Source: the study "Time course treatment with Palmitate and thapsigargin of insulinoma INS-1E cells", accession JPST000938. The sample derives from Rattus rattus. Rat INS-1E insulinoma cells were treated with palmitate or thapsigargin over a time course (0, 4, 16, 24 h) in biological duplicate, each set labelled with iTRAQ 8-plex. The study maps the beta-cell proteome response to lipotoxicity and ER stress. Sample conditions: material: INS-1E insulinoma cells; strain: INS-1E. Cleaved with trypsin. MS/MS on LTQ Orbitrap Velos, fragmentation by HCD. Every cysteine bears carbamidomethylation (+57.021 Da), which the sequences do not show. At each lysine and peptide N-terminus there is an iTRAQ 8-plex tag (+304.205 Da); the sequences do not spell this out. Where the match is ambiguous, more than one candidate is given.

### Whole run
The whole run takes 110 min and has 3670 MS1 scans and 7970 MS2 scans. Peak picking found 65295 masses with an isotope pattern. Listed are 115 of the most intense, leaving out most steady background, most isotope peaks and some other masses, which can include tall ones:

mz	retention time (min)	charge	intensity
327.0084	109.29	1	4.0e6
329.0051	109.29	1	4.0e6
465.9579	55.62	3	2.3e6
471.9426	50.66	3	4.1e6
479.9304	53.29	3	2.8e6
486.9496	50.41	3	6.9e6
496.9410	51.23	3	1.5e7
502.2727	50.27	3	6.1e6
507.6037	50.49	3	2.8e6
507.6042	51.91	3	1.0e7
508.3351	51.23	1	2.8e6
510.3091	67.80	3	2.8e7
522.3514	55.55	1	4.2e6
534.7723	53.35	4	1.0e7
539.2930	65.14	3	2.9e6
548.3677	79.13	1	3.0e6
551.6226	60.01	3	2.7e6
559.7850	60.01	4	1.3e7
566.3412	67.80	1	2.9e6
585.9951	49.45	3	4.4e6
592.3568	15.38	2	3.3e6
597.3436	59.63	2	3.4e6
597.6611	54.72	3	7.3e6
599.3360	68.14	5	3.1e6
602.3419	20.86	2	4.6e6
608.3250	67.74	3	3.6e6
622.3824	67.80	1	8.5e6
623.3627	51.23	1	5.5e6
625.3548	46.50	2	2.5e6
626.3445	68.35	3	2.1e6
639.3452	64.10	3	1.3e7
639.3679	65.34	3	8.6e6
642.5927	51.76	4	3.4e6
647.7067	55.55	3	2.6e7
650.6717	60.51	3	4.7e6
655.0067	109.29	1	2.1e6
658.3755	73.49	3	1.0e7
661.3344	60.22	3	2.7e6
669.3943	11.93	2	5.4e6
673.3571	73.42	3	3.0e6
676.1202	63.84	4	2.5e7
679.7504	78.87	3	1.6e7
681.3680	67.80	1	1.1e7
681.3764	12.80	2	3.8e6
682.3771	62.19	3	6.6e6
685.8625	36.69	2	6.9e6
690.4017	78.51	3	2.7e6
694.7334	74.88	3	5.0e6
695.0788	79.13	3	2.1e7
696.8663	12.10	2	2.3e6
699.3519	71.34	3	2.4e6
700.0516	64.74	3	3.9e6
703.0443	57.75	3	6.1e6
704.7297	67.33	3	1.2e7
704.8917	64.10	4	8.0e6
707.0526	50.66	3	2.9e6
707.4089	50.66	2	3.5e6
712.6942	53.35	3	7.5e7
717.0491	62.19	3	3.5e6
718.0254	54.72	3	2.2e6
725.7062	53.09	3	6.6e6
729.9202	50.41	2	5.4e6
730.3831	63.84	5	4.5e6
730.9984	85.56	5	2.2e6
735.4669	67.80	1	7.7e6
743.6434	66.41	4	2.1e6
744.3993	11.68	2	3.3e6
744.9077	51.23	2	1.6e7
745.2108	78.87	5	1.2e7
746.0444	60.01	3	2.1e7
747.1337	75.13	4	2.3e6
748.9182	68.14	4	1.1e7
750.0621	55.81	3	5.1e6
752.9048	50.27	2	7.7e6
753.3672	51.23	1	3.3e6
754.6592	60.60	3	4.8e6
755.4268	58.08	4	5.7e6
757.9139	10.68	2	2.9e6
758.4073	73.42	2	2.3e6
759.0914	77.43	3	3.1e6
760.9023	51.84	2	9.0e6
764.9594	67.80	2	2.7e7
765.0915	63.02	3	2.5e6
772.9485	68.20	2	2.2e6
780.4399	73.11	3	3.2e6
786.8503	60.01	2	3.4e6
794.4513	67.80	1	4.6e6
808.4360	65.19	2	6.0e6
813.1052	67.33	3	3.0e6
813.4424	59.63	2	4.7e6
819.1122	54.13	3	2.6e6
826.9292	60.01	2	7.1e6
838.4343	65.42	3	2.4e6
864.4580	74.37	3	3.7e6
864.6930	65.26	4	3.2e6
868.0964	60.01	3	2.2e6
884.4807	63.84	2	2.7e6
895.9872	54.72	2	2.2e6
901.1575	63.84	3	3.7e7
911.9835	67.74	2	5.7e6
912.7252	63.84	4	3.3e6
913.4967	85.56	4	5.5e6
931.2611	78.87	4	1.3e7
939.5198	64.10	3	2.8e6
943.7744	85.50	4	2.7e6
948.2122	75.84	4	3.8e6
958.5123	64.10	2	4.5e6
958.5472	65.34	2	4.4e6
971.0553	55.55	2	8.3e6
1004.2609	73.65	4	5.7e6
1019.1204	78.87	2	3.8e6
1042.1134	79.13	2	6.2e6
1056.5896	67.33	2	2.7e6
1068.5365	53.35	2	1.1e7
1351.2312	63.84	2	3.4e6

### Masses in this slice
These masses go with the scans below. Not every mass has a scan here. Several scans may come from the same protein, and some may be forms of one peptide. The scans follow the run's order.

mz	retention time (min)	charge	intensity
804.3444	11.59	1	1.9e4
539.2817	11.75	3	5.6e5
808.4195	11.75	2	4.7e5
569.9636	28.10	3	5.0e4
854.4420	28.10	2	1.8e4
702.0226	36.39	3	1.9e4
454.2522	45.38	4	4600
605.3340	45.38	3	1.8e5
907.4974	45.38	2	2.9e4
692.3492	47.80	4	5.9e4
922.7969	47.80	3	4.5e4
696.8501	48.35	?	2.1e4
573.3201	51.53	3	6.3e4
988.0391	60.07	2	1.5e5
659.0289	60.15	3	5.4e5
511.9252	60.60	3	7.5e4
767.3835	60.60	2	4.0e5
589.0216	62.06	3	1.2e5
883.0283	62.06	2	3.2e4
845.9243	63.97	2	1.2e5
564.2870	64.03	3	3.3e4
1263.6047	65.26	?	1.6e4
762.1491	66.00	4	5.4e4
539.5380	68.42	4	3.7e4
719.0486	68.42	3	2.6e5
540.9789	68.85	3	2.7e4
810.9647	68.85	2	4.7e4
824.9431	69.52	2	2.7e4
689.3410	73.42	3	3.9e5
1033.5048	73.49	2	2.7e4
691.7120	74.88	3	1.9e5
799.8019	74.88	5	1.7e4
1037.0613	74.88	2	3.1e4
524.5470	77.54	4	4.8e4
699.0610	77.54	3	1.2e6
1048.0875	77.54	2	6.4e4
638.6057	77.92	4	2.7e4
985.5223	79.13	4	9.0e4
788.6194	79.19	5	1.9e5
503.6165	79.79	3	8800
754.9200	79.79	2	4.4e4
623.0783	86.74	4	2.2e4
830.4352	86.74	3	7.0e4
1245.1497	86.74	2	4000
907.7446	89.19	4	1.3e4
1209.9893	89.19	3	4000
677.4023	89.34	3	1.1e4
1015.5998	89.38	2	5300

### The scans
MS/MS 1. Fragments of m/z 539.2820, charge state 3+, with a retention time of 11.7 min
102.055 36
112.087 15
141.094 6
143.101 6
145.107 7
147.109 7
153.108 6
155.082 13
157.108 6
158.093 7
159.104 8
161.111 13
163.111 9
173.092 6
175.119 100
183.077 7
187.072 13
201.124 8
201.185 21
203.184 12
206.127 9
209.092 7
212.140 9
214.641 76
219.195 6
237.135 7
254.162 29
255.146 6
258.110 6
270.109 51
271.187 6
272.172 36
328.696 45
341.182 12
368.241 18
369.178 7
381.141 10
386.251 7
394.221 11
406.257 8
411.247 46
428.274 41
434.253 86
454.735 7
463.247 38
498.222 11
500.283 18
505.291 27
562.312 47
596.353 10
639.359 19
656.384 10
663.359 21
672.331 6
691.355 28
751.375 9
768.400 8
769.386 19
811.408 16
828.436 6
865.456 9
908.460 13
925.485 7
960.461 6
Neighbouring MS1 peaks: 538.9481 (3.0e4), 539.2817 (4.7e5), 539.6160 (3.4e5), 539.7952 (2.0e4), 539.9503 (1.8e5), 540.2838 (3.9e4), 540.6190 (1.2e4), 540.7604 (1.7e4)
Peptide call: EAGEPGDVEPRR (firm)
Ions assigned: 102.055 -> immonium E, 112.087 -> immonium R-NH3, 155.082 -> internal PG, 157.108 -> y1-H2O, 158.093 -> y1-NH3, 175.119 -> y1, 187.072 -> internal GE, 206.127 -> y3-NH3 2+, 214.641 -> y3 2+, 254.162 -> internal PR, 258.110 -> internal AGE, 270.109 -> internal PGD, 328.696 -> y5 2+, 369.178 -> internal PGDV, 406.257 -> a1, 411.247 -> y3-NH3, 428.274 -> y3, 434.253 -> b1, 454.735 -> y8-NH3 2+, 463.247 -> y8 2+, 498.222 -> internal PGDVE, 505.291 -> b2, 562.312 -> b3, 639.359 -> y5-NH3, 656.384 -> y5, 663.359 -> a4, 691.355 -> b4, 811.408 -> y7-NH3, 828.436 -> y7, 908.460 -> y8-NH3, 925.485 -> y8, 960.461 -> b7

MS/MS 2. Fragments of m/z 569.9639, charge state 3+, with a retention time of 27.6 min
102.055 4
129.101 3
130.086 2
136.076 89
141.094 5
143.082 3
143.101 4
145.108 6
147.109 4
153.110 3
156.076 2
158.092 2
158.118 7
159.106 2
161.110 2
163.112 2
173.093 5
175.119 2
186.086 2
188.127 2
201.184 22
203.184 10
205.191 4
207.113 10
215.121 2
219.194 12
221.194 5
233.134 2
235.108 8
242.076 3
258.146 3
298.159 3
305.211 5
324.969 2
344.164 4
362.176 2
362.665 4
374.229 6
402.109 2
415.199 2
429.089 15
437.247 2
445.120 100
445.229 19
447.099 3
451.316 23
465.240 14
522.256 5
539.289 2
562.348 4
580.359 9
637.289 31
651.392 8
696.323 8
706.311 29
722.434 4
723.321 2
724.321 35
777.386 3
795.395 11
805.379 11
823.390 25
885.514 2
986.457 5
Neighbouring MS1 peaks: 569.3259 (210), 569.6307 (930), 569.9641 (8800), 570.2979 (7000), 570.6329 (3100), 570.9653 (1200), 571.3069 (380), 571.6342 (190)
Peptide call: CGDSVYAAEK (firm)
Ions assigned: 102.055 -> immonium E, 136.076 -> immonium Y, 143.082 -> internal AA, 207.113 -> internal YA-CO, 235.108 -> internal YA, 305.211 -> intact tag, 437.247 -> a1, 451.316 -> y1, 465.240 -> b1, 522.256 -> b2, 562.348 -> y2-H2O, 580.359 -> y2, 637.289 -> b3, 651.392 -> y3, 696.323 -> a4, 706.311 -> b4-H2O, 722.434 -> y4, 724.321 -> b4, 795.395 -> a5, 805.379 -> b5-H2O, 823.390 -> b5, 986.457 -> b6

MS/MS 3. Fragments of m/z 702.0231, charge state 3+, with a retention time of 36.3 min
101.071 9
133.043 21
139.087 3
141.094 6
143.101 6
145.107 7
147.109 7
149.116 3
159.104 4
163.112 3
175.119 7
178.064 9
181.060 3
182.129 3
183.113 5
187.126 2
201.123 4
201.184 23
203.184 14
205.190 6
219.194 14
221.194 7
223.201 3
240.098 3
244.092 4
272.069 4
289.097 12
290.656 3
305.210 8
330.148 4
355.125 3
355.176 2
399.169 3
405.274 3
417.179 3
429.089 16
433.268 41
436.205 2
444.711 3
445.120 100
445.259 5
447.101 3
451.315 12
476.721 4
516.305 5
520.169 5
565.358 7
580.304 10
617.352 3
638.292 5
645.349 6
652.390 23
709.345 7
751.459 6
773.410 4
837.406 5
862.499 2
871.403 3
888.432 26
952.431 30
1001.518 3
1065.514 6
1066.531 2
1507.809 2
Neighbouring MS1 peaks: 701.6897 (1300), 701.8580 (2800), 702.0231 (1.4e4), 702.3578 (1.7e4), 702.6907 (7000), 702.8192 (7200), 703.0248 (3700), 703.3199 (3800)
Peptide call: QM(+15.99)EQDLCQVSNK (firm)
Ions assigned: 101.071 -> immonium Q, 133.043 -> immonium C(cam), 305.210 -> intact tag, 405.274 -> a1, 433.268 -> b1, 451.315 -> y1, 516.305 -> b2-CH4SO, 520.169 -> internal M(+15.99)EQD, 565.358 -> y2, 580.304 -> b2, 645.349 -> b3-CH4SO, 652.390 -> y3, 709.345 -> b3, 751.459 -> y4, 773.410 -> b4-CH4SO, 837.406 -> b4, 888.432 -> b5-CH4SO, 952.431 -> b5, 1001.518 -> b6-CH4SO, 1065.514 -> b6, 1066.531 -> b6 iso1

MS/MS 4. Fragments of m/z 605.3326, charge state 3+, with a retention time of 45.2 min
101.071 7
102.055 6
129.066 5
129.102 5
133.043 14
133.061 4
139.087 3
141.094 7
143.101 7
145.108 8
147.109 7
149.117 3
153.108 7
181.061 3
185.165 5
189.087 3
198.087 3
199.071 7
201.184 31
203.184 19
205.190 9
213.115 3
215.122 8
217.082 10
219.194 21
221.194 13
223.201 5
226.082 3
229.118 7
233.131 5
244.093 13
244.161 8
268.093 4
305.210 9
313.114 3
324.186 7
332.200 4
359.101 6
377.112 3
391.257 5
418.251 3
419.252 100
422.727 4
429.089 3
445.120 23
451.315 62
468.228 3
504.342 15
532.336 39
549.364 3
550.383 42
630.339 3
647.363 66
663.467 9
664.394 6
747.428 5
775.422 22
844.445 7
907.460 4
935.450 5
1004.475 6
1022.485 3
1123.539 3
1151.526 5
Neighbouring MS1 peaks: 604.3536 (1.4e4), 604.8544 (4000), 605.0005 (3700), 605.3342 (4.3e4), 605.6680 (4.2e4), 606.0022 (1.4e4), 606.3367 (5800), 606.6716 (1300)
Peptide call: NIDQCSEIVK (firm)
Ions assigned: 101.071 -> immonium Q, 102.055 -> immonium E, 133.043 -> immonium C(cam), 189.087 -> internal SE-CO, 199.071 -> internal SE-H2O, 217.082 -> internal SE, 229.118 -> internal ID, 244.093 -> internal DQ, 305.210 -> intact tag, 359.101 -> internal CSE-H2O, 377.112 -> internal CSE, 391.257 -> a1, 419.252 -> b1, 451.315 -> y1, 504.342 -> a2, 532.336 -> b2, 550.383 -> y2, 630.339 -> b3-NH3, 647.363 -> b3, 663.467 -> y3, 747.428 -> a4, 775.422 -> b4, 907.460 -> a5, 935.450 -> b5, 1004.475 -> b6-H2O, 1022.485 -> b6, 1123.539 -> a7, 1151.526 -> b7

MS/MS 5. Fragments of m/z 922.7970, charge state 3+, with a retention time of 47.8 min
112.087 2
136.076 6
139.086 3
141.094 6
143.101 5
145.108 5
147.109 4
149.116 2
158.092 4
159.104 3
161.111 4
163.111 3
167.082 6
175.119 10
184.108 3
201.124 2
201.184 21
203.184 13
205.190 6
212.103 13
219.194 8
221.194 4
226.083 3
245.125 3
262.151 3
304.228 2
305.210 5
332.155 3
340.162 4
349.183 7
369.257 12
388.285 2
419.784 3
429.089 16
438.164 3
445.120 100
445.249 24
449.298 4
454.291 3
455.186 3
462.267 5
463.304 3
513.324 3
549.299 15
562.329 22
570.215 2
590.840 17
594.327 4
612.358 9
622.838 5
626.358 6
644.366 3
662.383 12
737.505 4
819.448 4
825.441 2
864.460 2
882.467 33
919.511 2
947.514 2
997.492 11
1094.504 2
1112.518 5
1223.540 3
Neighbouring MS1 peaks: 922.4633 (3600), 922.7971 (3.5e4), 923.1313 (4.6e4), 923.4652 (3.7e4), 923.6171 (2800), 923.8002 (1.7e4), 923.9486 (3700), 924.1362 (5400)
Peptide call: KTSM(+15.99)DGAPNQDDGYLSLSSR (firm)
Ions assigned: 112.087 -> immonium R-NH3, 136.076 -> immonium Y, 158.092 -> y1-NH3, 175.119 -> y1, 245.125 -> y2-NH3, 262.151 -> y2, 305.210 -> intact tag, 332.155 -> y3-NH3, 340.162 -> internal PNQ, 349.183 -> y3, 369.257 -> b1 2+, 419.784 -> b2 2+, 454.291 -> b3-H2O 2+, 455.186 -> internal PNQD, 462.267 -> y4, 463.304 -> b3 2+, 549.299 -> y5, 570.215 -> internal PNQDD, 594.327 -> b5 2+, 622.838 -> b6 2+, 644.366 -> y6-H2O, 662.383 -> y6, 737.505 -> b1, 825.441 -> y7, 864.460 -> y8-H2O, 882.467 -> y8, 997.492 -> y9, 1094.504 -> y10-H2O, 1112.518 -> y10, 1223.540 -> y11-NH3

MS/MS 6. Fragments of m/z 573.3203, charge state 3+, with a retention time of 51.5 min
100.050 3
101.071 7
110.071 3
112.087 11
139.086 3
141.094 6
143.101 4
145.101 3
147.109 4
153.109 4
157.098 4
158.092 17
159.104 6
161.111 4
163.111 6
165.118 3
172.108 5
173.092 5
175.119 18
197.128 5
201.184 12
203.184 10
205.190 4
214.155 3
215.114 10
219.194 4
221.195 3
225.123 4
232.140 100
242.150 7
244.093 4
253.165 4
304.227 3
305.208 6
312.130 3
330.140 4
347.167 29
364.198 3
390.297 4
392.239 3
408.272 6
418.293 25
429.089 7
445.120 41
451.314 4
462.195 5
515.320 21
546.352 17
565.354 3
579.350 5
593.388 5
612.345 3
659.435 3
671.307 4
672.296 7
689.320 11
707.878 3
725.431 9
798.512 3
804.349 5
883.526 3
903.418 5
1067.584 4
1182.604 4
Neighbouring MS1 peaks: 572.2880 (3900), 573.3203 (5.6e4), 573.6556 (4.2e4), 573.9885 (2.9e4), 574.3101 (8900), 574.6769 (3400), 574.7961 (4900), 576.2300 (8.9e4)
Peptide call: LQIRVDQVDDGR (firm)
Ions assigned: 101.071 -> immonium Q, 112.087 -> immonium R-NH3, 158.092 -> y1-NH3, 175.119 -> y1, 214.155 -> internal QI-CO, 215.114 -> y2-NH3, 232.140 -> y2, 242.150 -> internal QI, 244.093 -> internal DQ, 305.208 -> intact tag, 330.140 -> y3-NH3, 347.167 -> y3, 390.297 -> a1, 408.272 -> b4 2+, 418.293 -> b1, 462.195 -> y4, 515.320 -> b6 2+, 546.352 -> b2, 579.350 -> b7 2+, 659.435 -> b3, 671.307 -> y6-H2O, 672.296 -> y6-NH3, 689.320 -> y6, 798.512 -> b4-NH3, 804.349 -> y7, 903.418 -> y8

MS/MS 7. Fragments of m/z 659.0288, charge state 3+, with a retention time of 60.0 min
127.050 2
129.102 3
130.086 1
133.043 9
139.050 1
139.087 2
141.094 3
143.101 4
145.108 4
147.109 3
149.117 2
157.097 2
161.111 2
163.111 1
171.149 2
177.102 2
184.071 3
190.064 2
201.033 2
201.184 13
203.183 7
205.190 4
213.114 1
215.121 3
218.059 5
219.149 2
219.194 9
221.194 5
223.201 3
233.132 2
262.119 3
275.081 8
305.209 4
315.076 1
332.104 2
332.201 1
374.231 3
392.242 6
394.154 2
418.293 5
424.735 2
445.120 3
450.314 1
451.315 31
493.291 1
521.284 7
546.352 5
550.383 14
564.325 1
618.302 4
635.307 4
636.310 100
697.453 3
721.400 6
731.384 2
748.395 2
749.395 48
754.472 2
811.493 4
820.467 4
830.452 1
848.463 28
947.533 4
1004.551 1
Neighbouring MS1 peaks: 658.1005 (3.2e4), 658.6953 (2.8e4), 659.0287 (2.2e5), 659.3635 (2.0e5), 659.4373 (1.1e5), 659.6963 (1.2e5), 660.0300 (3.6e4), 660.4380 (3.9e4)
Peptide call: SEDIVVGCGGFVK (firm)
Ions assigned: 129.102 -> internal VG-CO, 133.043 -> immonium C(cam), 157.097 -> internal VG, 190.064 -> internal GC-CO, 218.059 -> internal GC, 262.119 -> internal GGF, 275.081 -> internal GCG, 305.209 -> intact tag, 332.104 -> internal GCGG, 392.242 -> b1, 451.315 -> y1, 493.291 -> a2, 521.284 -> b2, 550.383 -> y2, 618.302 -> b3-H2O, 636.310 -> b3, 697.453 -> y3, 721.400 -> a4, 731.384 -> b4-H2O, 749.395 -> b4, 754.472 -> y4, 811.493 -> y5, 820.467 -> a5, 830.452 -> b5-H2O, 848.463 -> b5, 947.533 -> b6, 1004.551 -> b7

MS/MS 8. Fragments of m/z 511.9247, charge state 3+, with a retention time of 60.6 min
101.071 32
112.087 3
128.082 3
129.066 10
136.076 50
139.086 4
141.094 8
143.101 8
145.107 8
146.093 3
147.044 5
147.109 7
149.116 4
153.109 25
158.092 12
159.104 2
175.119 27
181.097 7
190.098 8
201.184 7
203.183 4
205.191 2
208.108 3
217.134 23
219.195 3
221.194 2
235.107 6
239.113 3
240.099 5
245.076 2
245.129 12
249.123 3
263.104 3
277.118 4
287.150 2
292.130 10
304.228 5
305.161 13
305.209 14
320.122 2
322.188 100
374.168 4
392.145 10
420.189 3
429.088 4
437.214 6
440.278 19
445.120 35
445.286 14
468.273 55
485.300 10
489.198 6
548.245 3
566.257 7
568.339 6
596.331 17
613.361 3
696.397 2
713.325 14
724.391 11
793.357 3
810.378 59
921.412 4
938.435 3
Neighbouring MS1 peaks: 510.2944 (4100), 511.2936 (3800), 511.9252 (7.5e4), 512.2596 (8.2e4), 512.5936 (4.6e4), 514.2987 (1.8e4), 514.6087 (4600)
Peptide call: YQQPFEDFR (firm)
Ions assigned: 101.071 -> immonium Q, 112.087 -> immonium R-NH3, 136.076 -> immonium Y, 158.092 -> y1-NH3, 175.119 -> y1, 217.134 -> internal PF-CO, 235.107 -> internal DF-CO, 245.076 -> internal ED, 245.129 -> internal PF, 249.123 -> internal FE-CO, 263.104 -> internal DF, 277.118 -> internal FE, 305.161 -> y2-NH3, 305.209 -> intact tag, 322.188 -> y2, 374.168 -> internal PFE, 392.145 -> internal FED, 420.189 -> y3-NH3, 437.214 -> y3, 440.278 -> a1, 468.273 -> b1, 489.198 -> internal PFED, 548.245 -> y4-H2O, 566.257 -> y4, 568.339 -> a2, 596.331 -> b2, 696.397 -> a3, 713.325 -> y5, 724.391 -> b3, 793.357 -> y6-NH3, 810.378 -> y6, 921.412 -> y7-NH3, 938.435 -> y7

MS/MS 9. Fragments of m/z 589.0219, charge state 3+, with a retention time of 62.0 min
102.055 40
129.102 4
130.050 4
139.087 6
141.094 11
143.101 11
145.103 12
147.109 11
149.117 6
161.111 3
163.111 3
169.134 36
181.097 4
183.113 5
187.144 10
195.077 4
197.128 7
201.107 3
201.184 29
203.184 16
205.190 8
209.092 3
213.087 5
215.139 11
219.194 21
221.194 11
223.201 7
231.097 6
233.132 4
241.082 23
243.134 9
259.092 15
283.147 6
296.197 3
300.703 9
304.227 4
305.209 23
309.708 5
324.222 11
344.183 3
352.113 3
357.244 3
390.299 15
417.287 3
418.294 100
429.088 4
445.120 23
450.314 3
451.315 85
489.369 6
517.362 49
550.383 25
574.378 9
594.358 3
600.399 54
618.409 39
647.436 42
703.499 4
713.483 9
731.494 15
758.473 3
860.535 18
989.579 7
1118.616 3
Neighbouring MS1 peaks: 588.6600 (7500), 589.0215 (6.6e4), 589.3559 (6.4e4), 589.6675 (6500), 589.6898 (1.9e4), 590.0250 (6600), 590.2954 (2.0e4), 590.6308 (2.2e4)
Peptide call: IVTLEEEPVK (firm)
Ions assigned: 102.055 -> immonium E, 169.134 -> internal PV-CO, 187.144 -> internal TL-CO, 197.128 -> internal PV, 215.139 -> internal TL, 231.097 -> internal EE-CO, 241.082 -> internal EE-H2O, 243.134 -> internal LE, 259.092 -> internal EE, 305.209 -> intact tag, 324.222 -> y3 2+, 344.183 -> internal TLE, 390.299 -> a1, 418.294 -> b1, 451.315 -> y1, 489.369 -> a2, 517.362 -> b2, 550.383 -> y2, 600.399 -> b3-H2O, 618.409 -> b3, 647.436 -> y3, 703.499 -> a4, 713.483 -> b4-H2O, 731.494 -> b4, 758.473 -> y4-H2O, 860.535 -> b5, 989.579 -> b6, 1118.616 -> b7

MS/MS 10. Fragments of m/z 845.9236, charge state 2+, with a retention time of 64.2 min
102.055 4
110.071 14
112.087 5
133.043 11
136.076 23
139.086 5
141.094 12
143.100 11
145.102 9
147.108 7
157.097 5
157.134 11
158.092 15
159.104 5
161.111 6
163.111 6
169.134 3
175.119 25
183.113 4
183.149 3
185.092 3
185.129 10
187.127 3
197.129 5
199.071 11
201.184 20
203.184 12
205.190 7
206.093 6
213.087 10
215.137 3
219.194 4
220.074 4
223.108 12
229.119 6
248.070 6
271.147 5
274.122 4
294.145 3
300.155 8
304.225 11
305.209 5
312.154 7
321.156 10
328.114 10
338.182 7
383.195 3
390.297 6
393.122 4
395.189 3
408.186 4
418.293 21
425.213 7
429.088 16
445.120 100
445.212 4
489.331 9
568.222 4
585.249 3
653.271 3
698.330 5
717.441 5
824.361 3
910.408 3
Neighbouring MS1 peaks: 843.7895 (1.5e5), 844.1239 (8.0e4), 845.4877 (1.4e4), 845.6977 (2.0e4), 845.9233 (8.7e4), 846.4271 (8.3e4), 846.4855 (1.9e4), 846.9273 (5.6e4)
Peptide call: LALDM(+15.99)EICSYR (firm)
Ions assigned: 102.055 -> immonium E, 112.087 -> immonium R-NH3, 133.043 -> immonium C(cam), 136.076 -> immonium Y, 158.092 -> y1-NH3, 175.119 -> y1, 300.155 -> internal ALD, 305.209 -> intact tag, 321.156 -> y2-NH3, 338.182 -> y2, 390.297 -> a1, 408.186 -> y3-NH3, 418.293 -> b1, 425.213 -> y3, 489.331 -> b2, 568.222 -> y4-NH3, 585.249 -> y4, 698.330 -> y5, 717.441 -> b4, 910.408 -> y7-CH4SO

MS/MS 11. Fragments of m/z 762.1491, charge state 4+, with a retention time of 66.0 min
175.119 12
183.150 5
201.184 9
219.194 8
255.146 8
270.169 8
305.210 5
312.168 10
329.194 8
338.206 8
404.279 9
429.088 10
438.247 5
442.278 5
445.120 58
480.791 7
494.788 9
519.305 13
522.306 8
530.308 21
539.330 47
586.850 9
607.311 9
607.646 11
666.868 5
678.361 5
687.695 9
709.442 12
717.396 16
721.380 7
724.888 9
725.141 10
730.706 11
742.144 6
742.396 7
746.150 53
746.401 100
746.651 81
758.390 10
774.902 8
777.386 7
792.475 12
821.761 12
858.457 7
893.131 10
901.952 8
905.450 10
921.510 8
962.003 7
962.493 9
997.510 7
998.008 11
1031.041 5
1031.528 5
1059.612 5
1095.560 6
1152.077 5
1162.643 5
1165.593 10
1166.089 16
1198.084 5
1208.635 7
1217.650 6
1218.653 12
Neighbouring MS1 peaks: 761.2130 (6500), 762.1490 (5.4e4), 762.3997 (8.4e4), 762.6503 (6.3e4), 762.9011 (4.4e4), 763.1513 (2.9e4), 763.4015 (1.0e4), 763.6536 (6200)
Peptide call: VDREALALCTDRDLQEM(+15.99)GIPLGPR (firm)
Ions assigned: 175.119 -> y1, 255.146 -> y2-NH3, 270.169 -> y5 2+, 305.210 -> intact tag, 312.168 -> y3-NH3, 329.194 -> y3, 338.206 -> b3 2+, 404.279 -> b1, 438.247 -> b5 2+, 442.278 -> y4, 494.788 -> b6 2+, 519.305 -> b2, 522.306 -> y5-NH3, 530.308 -> b7 2+, 539.330 -> y5, 586.850 -> b8 2+, 607.311 -> b13 3+, 607.646 -> b13 3+ iso1, 666.868 -> b9 2+, 687.695 -> b15 3+, 709.442 -> y7, 717.396 -> b10 2+, 730.706 -> b16 3+, 746.150 -> prec-CH4SO 4+, 746.401 -> prec-CH4SO 4+ iso1, 746.651 -> prec-CH4SO 4+ iso2, 774.902 -> b11 2+, 792.475 -> y8-CH4SO, 858.457 -> b5-NH3, 901.952 -> b13-NH3 2+, 921.510 -> y9-CH4SO, 1031.041 -> b15 2+, 1031.528 -> b15 2+ iso1, 1059.612 -> b7, 1095.560 -> b16 2+, 1162.643 -> y11-CH4SO, 1208.635 -> y11-H2O

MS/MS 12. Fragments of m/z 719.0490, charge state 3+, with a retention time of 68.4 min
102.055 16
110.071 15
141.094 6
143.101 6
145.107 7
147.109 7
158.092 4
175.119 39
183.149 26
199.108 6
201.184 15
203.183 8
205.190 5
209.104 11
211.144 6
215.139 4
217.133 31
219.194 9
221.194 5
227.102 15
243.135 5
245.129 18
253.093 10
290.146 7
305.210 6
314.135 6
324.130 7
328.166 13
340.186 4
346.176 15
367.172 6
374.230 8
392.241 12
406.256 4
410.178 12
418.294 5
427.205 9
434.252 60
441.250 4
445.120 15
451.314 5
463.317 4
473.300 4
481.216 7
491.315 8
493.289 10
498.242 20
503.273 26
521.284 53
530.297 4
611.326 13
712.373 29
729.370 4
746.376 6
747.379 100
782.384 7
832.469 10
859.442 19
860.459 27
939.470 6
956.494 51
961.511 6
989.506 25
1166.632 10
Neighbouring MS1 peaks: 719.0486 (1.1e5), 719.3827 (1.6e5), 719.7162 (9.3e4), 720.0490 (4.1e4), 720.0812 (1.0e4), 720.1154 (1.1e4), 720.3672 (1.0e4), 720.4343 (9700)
Peptide call: ESPEIEPLPFTLAHDR (firm)
Ions assigned: 102.055 -> immonium E, 110.071 -> immonium H, 158.092 -> y1-NH3, 175.119 -> y1, 183.149 -> internal PL-CO, 199.108 -> internal PE-CO, 209.104 -> internal AH, 211.144 -> internal PL, 215.139 -> internal TL, 217.133 -> internal PF-CO, 227.102 -> internal PE, 243.135 -> internal EI, 245.129 -> internal PF, 253.093 -> internal HD, 290.146 -> y2, 305.210 -> intact tag, 314.135 -> internal SPE, 324.130 -> internal AHD, 328.166 -> internal PFT-H2O, 340.186 -> internal PEI, 346.176 -> internal PFT, 406.256 -> a1, 410.178 -> y3-NH3, 427.205 -> y3, 434.252 -> b1, 481.216 -> y4-NH3, 493.289 -> a2, 498.242 -> y4, 503.273 -> b2-H2O, 521.284 -> b2, 530.297 -> internal PFTLA, 611.326 -> y5, 712.373 -> y6, 729.370 -> b4-H2O, 747.379 -> b4, 832.469 -> a5, 859.442 -> y7, 860.459 -> b5, 939.470 -> y8-NH3, 956.494 -> y8, 961.511 -> a6, 989.506 -> b6, 1166.632 -> y10

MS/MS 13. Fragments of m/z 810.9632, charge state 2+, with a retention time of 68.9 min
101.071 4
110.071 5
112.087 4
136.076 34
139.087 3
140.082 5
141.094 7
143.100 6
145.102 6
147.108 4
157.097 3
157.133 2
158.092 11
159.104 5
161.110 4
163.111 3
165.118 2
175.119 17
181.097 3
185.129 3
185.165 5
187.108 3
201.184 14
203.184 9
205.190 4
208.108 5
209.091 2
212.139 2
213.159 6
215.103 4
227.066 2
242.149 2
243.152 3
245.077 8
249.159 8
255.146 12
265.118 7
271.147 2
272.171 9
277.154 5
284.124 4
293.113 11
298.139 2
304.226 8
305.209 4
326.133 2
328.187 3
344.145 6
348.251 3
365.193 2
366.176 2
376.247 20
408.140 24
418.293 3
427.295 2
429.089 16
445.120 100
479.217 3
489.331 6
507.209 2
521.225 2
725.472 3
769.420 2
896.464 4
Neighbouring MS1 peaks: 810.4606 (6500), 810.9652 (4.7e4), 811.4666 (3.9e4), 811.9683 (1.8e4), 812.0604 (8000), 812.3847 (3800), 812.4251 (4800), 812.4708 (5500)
Peptide call: ALYEDVILQPR (firm)
Ions assigned: 101.071 -> immonium Q, 112.087 -> immonium R-NH3, 136.076 -> immonium Y, 158.092 -> y1-NH3, 175.119 -> y1, 255.146 -> y2-NH3, 272.171 -> y2, 305.209 -> intact tag, 326.133 -> internal EDV-H2O, 328.187 -> internal DVI, 344.145 -> internal EDV, 348.251 -> a1, 376.247 -> b1, 408.140 -> internal YED, 489.331 -> b2, 507.209 -> internal YEDV, 521.225 -> internal LYED, 725.472 -> y6, 896.464 -> b5

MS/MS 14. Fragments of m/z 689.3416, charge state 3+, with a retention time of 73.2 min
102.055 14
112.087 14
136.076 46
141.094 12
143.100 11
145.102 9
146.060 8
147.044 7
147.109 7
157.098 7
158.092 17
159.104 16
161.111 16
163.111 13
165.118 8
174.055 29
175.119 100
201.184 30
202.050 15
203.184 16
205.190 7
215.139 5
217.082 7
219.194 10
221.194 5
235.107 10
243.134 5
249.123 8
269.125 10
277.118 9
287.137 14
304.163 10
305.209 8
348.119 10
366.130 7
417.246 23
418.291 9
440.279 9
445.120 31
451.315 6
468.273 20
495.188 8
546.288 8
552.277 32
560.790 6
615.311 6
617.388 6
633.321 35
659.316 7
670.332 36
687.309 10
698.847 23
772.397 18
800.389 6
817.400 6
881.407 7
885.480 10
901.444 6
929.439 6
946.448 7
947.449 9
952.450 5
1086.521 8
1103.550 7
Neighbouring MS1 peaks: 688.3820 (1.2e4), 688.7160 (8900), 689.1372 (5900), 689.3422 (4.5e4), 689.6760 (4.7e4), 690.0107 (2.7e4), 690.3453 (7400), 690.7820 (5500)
Peptide call: YSDFEW(+31.99)LRSELER (good)
Ions assigned: 102.055 -> immonium E, 112.087 -> immonium R-NH3, 136.076 -> immonium Y, 158.092 -> y1-NH3, 175.119 -> y1, 215.139 -> internal EL-CO, 217.082 -> internal SE, 243.134 -> internal EL, 249.123 -> internal FE-CO, 277.118 -> internal FE, 287.137 -> y2-NH3, 304.163 -> y2, 305.209 -> intact tag, 348.119 -> internal EW(+31.99), 417.246 -> y3, 440.279 -> a1, 468.273 -> b1, 495.188 -> internal FEW(+31.99), 546.288 -> y4, 552.277 -> y8-NH3 2+, 560.790 -> y8 2+, 615.311 -> y5-H2O, 633.321 -> y5, 670.332 -> b3, 698.847 -> y10 2+, 772.397 -> y6-NH3, 817.400 -> b4, 885.480 -> y7-NH3, 946.448 -> b5, 1103.550 -> y8-NH3

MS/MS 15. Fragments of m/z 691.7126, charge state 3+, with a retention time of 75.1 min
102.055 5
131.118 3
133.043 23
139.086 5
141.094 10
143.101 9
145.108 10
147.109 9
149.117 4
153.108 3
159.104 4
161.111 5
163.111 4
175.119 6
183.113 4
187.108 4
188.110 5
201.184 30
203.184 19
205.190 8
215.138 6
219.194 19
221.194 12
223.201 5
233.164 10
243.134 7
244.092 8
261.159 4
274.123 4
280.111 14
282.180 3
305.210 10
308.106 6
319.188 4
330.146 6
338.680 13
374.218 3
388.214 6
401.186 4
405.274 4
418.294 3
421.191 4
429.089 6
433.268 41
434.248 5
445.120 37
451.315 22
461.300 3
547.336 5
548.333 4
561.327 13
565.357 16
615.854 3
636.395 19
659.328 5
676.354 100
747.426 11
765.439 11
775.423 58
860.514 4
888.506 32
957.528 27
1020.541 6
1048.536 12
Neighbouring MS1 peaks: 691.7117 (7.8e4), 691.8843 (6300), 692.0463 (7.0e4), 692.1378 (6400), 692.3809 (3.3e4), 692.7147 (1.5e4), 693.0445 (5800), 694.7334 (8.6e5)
Peptide call: QQDVLCFLEANK (firm)
Ions assigned: 102.055 -> immonium E, 133.043 -> immonium C(cam), 215.138 -> internal LE-CO, 233.164 -> internal FL-CO, 243.134 -> internal LE, 244.092 -> internal QD, 261.159 -> internal FL, 274.123 -> internal LC, 280.111 -> internal CF-CO, 305.210 -> intact tag, 308.106 -> internal CF, 374.218 -> y4-H2O 2+, 405.274 -> a1, 421.191 -> internal LCF, 433.268 -> b1, 451.315 -> y1, 548.333 -> y2-NH3, 561.327 -> b2, 565.357 -> y2, 636.395 -> y3, 659.328 -> b3-NH3, 676.354 -> b3, 747.426 -> y4-H2O, 765.439 -> y4, 775.423 -> b4, 860.514 -> y5-H2O, 888.506 -> b5, 1020.541 -> a6, 1048.536 -> b6

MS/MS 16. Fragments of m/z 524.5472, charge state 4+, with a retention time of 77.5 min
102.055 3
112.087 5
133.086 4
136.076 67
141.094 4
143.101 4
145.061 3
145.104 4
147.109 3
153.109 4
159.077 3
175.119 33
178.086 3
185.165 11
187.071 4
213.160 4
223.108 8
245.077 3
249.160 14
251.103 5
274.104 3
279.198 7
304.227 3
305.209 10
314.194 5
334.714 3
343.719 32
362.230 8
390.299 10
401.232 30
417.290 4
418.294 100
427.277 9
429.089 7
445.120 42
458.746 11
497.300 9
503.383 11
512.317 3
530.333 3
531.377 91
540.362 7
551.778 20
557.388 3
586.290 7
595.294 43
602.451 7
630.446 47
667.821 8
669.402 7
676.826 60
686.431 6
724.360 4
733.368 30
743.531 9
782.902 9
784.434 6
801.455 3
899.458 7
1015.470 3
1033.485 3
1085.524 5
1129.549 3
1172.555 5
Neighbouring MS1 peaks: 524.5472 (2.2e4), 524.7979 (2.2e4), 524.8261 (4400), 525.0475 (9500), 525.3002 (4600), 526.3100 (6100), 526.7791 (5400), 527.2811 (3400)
Peptide call: LLVLYSGEDDELLRR (firm)
Ions assigned: 102.055 -> immonium E, 112.087 -> immonium R-NH3, 136.076 -> immonium Y, 145.061 -> internal SG, 159.077 -> internal GE-CO, 175.119 -> y1, 185.165 -> internal LV-CO, 187.071 -> internal GE, 213.160 -> internal LV, 223.108 -> internal YS-CO, 245.077 -> internal ED, 251.103 -> internal YS, 274.104 -> internal SGE, 279.198 -> y4 2+, 305.209 -> intact tag, 314.194 -> y2-NH3, 334.714 -> y5-H2O 2+, 343.719 -> y5 2+, 390.299 -> a1, 401.232 -> y6 2+, 418.294 -> b1, 427.277 -> y3-NH3, 458.746 -> y7 2+, 503.383 -> a2, 512.317 -> internal ELLR, 531.377 -> b2, 540.362 -> y4-NH3, 551.778 -> y9 2+, 557.388 -> y4, 586.290 -> y10-H2O 2+, 595.294 -> y10 2+, 602.451 -> a3, 630.446 -> b3, 667.821 -> y11-H2O 2+, 669.402 -> y5-NH3, 676.826 -> y11 2+, 686.431 -> y5, 724.360 -> y12-H2O 2+, 733.368 -> y12 2+, 743.531 -> b4, 782.902 -> y13 2+, 784.434 -> y6-NH3, 801.455 -> y6, 899.458 -> y7-NH3, 1085.524 -> y9-NH3, 1172.555 -> y10-NH3

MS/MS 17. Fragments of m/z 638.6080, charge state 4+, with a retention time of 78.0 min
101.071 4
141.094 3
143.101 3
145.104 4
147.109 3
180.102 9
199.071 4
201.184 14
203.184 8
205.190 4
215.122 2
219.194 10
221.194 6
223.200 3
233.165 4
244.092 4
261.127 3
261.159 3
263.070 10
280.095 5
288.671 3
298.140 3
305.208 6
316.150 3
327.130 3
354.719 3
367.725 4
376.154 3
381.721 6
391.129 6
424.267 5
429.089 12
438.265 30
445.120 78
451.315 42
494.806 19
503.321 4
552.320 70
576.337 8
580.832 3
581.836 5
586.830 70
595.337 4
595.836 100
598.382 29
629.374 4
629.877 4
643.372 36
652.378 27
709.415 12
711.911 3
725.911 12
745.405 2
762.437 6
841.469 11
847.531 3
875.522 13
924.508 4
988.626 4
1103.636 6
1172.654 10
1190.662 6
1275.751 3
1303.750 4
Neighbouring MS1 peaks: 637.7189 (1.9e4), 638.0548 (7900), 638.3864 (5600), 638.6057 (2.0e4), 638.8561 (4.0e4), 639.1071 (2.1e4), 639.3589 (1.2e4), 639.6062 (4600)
Peptide call: RDSVLIDSLFIM(+15.99)DQFK (firm)
Ions assigned: 101.071 -> immonium Q, 233.165 -> internal LF-CO, 244.092 -> internal DQ, 261.127 -> internal IM(+15.99), 261.159 -> internal LF, 263.070 -> internal M(+15.99)D, 288.671 -> b2 2+, 298.140 -> internal IDS-H2O, 305.208 -> intact tag, 316.150 -> internal IDS, 376.154 -> internal IM(+15.99)D, 381.721 -> b4 2+, 391.129 -> internal M(+15.99)DQ, 438.265 -> b5 2+, 451.315 -> y1, 494.806 -> b6 2+, 552.320 -> b7 2+, 576.337 -> b2, 586.830 -> b8-H2O 2+, 595.836 -> b8 2+, 598.382 -> y2, 643.372 -> b9-H2O 2+, 652.378 -> b9 2+, 709.415 -> y3-NH3, 725.911 -> b10 2+, 745.405 -> b4-NH3, 762.437 -> b4, 841.469 -> y4, 847.531 -> a5, 875.522 -> b5, 924.508 -> y5-CH4SO, 1103.636 -> b7, 1172.654 -> b8-H2O, 1190.662 -> b8, 1275.751 -> a9, 1303.750 -> b9

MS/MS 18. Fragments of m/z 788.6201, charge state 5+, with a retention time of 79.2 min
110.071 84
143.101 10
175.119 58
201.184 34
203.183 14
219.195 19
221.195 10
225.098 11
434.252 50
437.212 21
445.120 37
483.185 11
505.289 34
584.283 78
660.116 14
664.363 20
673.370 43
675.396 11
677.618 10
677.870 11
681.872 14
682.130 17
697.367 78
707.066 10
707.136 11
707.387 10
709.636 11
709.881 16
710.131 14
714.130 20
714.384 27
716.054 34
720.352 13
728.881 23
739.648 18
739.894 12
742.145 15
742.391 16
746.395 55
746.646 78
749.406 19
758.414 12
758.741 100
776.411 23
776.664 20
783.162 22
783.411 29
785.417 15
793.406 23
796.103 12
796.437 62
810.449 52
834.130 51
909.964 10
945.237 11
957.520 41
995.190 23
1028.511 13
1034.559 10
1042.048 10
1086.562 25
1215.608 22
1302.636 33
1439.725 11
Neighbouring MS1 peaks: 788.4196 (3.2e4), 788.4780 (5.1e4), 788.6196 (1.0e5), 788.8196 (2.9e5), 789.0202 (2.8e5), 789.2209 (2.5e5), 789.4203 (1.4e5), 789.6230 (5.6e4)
Peptide call: EAPPRELTEEEKQQILHSEEFLIFFDR (firm)
Ions assigned: 110.071 -> immonium H, 175.119 -> y1, 225.098 -> internal HS, 434.252 -> b1, 437.212 -> y3, 483.185 -> internal HSEE, 505.289 -> b2, 584.283 -> y4, 664.363 -> b9 2+, 673.370 -> b12 3+, 697.367 -> y5, 716.054 -> b13 3+, 720.352 -> y11 2+, 728.881 -> b10 2+, 758.741 -> b14 3+, 785.417 -> y16 3+, 793.406 -> b11 2+, 796.437 -> b15 3+, 810.449 -> y6, 834.130 -> b16 3+, 957.520 -> y7, 1086.562 -> y8, 1215.608 -> y9, 1302.636 -> y10

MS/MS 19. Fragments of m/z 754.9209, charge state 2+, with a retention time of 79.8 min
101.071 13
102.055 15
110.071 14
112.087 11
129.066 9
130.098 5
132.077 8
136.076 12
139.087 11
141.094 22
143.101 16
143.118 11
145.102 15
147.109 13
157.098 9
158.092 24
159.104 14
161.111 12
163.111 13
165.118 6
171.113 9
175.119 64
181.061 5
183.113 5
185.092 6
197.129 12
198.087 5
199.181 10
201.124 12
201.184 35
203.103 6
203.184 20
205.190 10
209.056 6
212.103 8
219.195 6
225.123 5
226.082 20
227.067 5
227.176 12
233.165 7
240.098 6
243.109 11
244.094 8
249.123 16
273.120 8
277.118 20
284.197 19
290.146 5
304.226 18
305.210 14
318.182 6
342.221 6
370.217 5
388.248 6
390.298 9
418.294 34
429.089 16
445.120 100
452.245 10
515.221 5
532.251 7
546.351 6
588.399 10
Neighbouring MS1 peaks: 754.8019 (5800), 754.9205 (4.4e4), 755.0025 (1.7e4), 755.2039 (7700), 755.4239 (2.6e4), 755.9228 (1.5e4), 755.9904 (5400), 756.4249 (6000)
Peptide call: LLGIFENQDR (firm)
Ions assigned: 101.071 -> immonium Q, 102.055 -> immonium E, 112.087 -> immonium R-NH3, 158.092 -> y1-NH3, 175.119 -> y1, 273.120 -> y2-NH3, 290.146 -> y2, 305.210 -> intact tag, 390.298 -> a1, 418.294 -> b1, 515.221 -> y4-NH3, 532.251 -> y4, 588.399 -> b3

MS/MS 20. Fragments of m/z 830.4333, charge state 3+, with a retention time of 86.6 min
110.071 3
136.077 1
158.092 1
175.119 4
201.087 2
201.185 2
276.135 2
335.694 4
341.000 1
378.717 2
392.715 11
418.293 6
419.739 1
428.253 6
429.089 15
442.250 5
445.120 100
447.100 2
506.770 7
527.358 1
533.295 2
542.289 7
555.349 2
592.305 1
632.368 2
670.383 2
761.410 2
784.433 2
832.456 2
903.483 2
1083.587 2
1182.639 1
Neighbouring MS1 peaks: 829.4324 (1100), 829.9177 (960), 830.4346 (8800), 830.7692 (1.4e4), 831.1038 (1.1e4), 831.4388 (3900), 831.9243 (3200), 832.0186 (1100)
Peptide call: LHDNVEAVFQEAAEVALSSR (firm)
Ions assigned: 110.071 -> immonium H, 158.092 -> y1-NH3, 175.119 -> y1, 335.694 -> b3 2+, 392.715 -> b4 2+, 418.293 -> b1, 442.250 -> b5 2+, 506.770 -> b6 2+, 527.358 -> a2, 533.295 -> y5, 542.289 -> b7 2+, 555.349 -> b2, 632.368 -> y6, 670.383 -> b3, 761.410 -> y7, 784.433 -> b4, 832.456 -> y8, 903.483 -> y9, 1083.587 -> b7, 1182.639 -> b8

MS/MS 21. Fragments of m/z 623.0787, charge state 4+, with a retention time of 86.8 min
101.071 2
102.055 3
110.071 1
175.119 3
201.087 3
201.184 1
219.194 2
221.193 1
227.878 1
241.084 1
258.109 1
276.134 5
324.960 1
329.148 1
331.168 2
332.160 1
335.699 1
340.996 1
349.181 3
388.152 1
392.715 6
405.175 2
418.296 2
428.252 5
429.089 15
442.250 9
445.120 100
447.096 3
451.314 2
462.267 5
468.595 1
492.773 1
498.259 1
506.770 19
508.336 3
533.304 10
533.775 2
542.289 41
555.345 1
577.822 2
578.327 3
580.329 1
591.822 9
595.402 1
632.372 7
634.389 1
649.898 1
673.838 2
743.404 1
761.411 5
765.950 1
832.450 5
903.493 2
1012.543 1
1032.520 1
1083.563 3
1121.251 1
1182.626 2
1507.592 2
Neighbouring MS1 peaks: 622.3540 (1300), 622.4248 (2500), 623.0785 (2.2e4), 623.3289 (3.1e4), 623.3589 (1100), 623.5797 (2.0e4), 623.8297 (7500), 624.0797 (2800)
Same neutral mass as scan 20, at another charge and at about the same time. Recurring here: scan 20's b7 2+, b8, y1, y5, y6, y7, y8 and y9.
Peptide call: LHDNVEAVFQEAAEVALSSR (firm)
Ions assigned: 101.071 -> immonium Q, 102.055 -> immonium E, 110.071 -> immonium H, 175.119 -> y1, 201.087 -> internal EA, 258.109 -> internal QE, 276.134 -> internal FQ, 329.148 -> internal DNV, 331.168 -> y3-H2O, 332.160 -> y3-NH3, 335.699 -> b3 2+, 349.181 -> y3, 392.715 -> b4 2+, 405.175 -> internal FQE, 418.296 -> b1, 442.250 -> b5 2+, 462.267 -> y4, 498.259 -> b6-NH3 2+, 506.770 -> b6 2+, 533.304 -> y5, 533.775 -> b7-NH3 2+, 542.289 -> b7 2+, 555.345 -> b2, 591.822 -> b8 2+, 632.372 -> y6, 743.404 -> y7-H2O, 761.411 -> y7, 832.450 -> y8, 903.493 -> y9, 1012.543 -> b6, 1032.520 -> y10, 1083.563 -> b7, 1182.626 -> b8

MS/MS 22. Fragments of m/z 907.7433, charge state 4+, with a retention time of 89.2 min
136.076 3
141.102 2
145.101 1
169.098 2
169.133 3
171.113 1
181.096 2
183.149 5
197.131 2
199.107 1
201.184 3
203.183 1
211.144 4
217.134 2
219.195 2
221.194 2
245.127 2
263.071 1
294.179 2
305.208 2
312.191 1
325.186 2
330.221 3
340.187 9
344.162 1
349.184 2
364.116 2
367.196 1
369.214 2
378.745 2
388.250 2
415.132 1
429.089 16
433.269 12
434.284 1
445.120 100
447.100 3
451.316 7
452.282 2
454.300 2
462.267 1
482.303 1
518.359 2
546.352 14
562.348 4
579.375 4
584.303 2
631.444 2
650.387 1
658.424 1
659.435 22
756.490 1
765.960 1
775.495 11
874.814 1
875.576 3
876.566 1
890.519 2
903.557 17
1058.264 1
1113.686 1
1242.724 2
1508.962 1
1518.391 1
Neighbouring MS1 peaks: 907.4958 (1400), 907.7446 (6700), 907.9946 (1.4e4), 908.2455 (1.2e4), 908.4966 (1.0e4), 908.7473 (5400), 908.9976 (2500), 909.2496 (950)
Peptide call: QILPFPLEPAPTLGLFSNYSTM(+15.99)DPVQK (good)
Ions assigned: 136.076 -> immonium Y, 294.179 -> internal PTL-H2O, 305.208 -> intact tag, 312.191 -> internal PTL, 325.186 -> internal PVQ, 340.187 -> internal PLE, 364.116 -> internal TM(+15.99)D, 367.196 -> internal PAPT, 369.214 -> internal PTLG, 388.250 -> y4 2+, 433.269 -> b1, 434.284 -> y1-NH3, 451.316 -> y1, 518.359 -> a2, 546.352 -> b2, 562.348 -> y2-NH3, 579.375 -> y2, 584.303 -> internal PFPLE, 631.444 -> a3, 659.435 -> b3, 756.490 -> b4, 775.495 -> y4, 890.519 -> y5, 903.557 -> b5, 1113.686 -> b7, 1242.724 -> b8

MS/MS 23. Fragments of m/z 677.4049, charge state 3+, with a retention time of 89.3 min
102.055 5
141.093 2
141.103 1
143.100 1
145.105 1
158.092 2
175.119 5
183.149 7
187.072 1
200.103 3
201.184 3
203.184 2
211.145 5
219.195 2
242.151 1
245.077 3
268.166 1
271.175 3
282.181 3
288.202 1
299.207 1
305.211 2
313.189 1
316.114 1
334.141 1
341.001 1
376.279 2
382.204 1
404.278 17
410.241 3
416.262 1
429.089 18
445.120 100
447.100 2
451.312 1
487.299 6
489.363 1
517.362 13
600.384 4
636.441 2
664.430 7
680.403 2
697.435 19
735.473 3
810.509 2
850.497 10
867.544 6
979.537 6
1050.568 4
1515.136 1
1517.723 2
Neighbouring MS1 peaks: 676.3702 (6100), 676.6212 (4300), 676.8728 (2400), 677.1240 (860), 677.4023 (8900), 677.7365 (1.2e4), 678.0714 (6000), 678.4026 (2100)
Peptide call: VLFADEALGLPLAQLR (firm)
Ions assigned: 102.055 -> immonium E, 158.092 -> y1-NH3, 175.119 -> y1, 242.151 -> internal ALG, 268.166 -> internal GLP, 271.175 -> y2-NH3, 282.181 -> internal PLA, 288.202 -> y2, 305.211 -> intact tag, 313.189 -> internal LAQ, 316.114 -> internal ADE, 334.141 -> internal FAD, 376.279 -> a1, 404.278 -> b1, 410.241 -> internal PLAQ, 416.262 -> y3, 487.299 -> y4, 489.363 -> a2, 517.362 -> b2, 600.384 -> y5, 636.441 -> a3, 664.430 -> b3, 680.403 -> y6-NH3, 697.435 -> y6, 735.473 -> b4, 810.509 -> y7, 850.497 -> b5, 867.544 -> y8, 979.537 -> b6, 1050.568 -> b7

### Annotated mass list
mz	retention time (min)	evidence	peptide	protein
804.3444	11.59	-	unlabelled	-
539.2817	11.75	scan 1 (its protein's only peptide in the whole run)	EAGEPGDVEPRR	G3bp1 (rests on one peptide)
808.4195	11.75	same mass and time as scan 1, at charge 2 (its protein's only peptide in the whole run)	EAGEPGDVEPRR	G3bp1 (rests on one peptide)
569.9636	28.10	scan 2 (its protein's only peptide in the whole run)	CGDSVYAAEK	Csrp2 (rests on one peptide)
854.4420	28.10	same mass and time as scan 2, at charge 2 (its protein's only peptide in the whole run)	CGDSVYAAEK	Csrp2 (rests on one peptide)
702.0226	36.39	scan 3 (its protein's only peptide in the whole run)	QM(+15.99)EQDLCQVSNK	Akap13 (rests on one peptide)
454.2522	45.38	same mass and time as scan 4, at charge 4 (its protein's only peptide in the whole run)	NIDQCSEIVK	Rad50 (rests on one peptide)
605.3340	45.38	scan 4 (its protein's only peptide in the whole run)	NIDQCSEIVK	Rad50 (rests on one peptide)
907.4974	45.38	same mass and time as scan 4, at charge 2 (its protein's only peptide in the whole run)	NIDQCSEIVK	Rad50 (rests on one peptide)
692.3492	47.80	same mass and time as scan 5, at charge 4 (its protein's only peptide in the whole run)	KTSM(+15.99)DGAPNQDDGYLSLSSR	Nav2 (rests on one peptide)
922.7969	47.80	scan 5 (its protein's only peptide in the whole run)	KTSM(+15.99)DGAPNQDDGYLSLSSR	Nav2 (rests on one peptide)
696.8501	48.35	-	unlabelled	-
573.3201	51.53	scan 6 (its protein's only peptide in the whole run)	LQIRVDQVDDGR	Sun1 (rests on one peptide)
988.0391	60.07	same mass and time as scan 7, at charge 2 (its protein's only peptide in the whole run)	SEDIVVGCGGFVK	Nomo1 (rests on one peptide)
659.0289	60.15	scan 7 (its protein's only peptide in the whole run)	SEDIVVGCGGFVK	Nomo1 (rests on one peptide)
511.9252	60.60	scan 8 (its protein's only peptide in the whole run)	YQQPFEDFR	Plcg1 (rests on one peptide)
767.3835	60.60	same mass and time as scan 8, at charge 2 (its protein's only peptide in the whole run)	YQQPFEDFR	Plcg1 (rests on one peptide)
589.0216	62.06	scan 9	IVTLEEEPVK	Birc6
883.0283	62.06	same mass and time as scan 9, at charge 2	IVTLEEEPVK	Birc6
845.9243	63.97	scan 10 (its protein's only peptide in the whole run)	LALDM(+15.99)EICSYR	Lmnb2 (rests on one peptide)
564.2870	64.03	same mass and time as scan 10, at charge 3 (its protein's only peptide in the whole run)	LALDM(+15.99)EICSYR	Lmnb2 (rests on one peptide)
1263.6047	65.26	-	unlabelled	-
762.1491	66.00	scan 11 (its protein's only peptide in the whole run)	VDREALALCTDRDLQEM(+15.99)GIPLGPR	Ddhd2 (rests on one peptide)
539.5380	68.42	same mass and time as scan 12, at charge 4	ESPEIEPLPFTLAHDR	Birc6
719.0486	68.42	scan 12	ESPEIEPLPFTLAHDR	Birc6
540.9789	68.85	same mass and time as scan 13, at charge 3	ALYEDVILQPR	Ep400
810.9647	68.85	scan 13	ALYEDVILQPR	Ep400
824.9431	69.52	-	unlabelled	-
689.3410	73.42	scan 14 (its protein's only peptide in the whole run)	YSDFEW(+31.99)LRSELER	Snx3 (rests on one peptide)
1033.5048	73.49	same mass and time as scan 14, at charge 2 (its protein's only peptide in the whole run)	YSDFEW(+31.99)LRSELER	Snx3 (rests on one peptide)
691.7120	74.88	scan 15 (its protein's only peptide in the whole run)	QQDVLCFLEANK	Sh3bgrl (rests on one peptide)
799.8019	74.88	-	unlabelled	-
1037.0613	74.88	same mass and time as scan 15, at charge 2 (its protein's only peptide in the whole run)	QQDVLCFLEANK	Sh3bgrl (rests on one peptide)
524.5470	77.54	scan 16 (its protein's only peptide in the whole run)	LLVLYSGEDDELLRR	Unc45a (rests on one peptide)
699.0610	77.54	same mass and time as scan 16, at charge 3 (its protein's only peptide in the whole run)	LLVLYSGEDDELLRR	Unc45a (rests on one peptide)
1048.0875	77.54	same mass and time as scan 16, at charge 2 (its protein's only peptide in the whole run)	LLVLYSGEDDELLRR	Unc45a (rests on one peptide)
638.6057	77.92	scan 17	RDSVLIDSLFIM(+15.99)DQFK	Ep400
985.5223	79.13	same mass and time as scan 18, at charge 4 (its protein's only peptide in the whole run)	EAPPRELTEEEKQQILHSEEFLIFFDR	Dync1i1 (rests on one peptide)
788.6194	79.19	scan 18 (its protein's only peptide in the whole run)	EAPPRELTEEEKQQILHSEEFLIFFDR	Dync1i1 (rests on one peptide)
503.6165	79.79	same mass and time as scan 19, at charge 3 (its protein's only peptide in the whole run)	LLGIFENQDR	Nudt4 (rests on one peptide)
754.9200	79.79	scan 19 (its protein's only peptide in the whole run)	LLGIFENQDR	Nudt4 (rests on one peptide)
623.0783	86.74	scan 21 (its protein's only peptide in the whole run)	LHDNVEAVFQEAAEVALSSR	Rhod (rests on one peptide)
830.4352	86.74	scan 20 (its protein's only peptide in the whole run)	LHDNVEAVFQEAAEVALSSR	Rhod (rests on one peptide)
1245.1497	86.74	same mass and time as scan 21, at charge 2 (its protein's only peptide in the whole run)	LHDNVEAVFQEAAEVALSSR	Rhod (rests on one peptide)
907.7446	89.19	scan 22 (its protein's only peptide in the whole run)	QILPFPLEPAPTLGLFSNYSTM(+15.99)DPVQK	Zfp385a (rests on one peptide)
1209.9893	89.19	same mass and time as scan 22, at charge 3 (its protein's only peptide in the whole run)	QILPFPLEPAPTLGLFSNYSTM(+15.99)DPVQK	Zfp385a (rests on one peptide)
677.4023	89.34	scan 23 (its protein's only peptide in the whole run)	VLFADEALGLPLAQLR	Ppp1r3f (rests on one peptide)
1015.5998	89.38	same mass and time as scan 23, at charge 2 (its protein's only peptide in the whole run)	VLFADEALGLPLAQLR	Ppp1r3f (rests on one peptide)

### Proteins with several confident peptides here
- Scans 9 and 12: 2 peptides of Dual E2 ubiquitin-conjugating enzyme/E3 ubiquitin-protein ligase BIRC6 (Birc6, A0A0G2JZ53, Rattus norvegicus). These scans cover residues 896-905 and 2402-2417 of its 4949 residues.
- Scans 13 and 17: 2 peptides of E1A-binding protein p400 (Ep400, A0A0G2JU09, Rattus norvegicus). These scans cover residues 1026-1041 and 1333-1343 of its 3152 residues.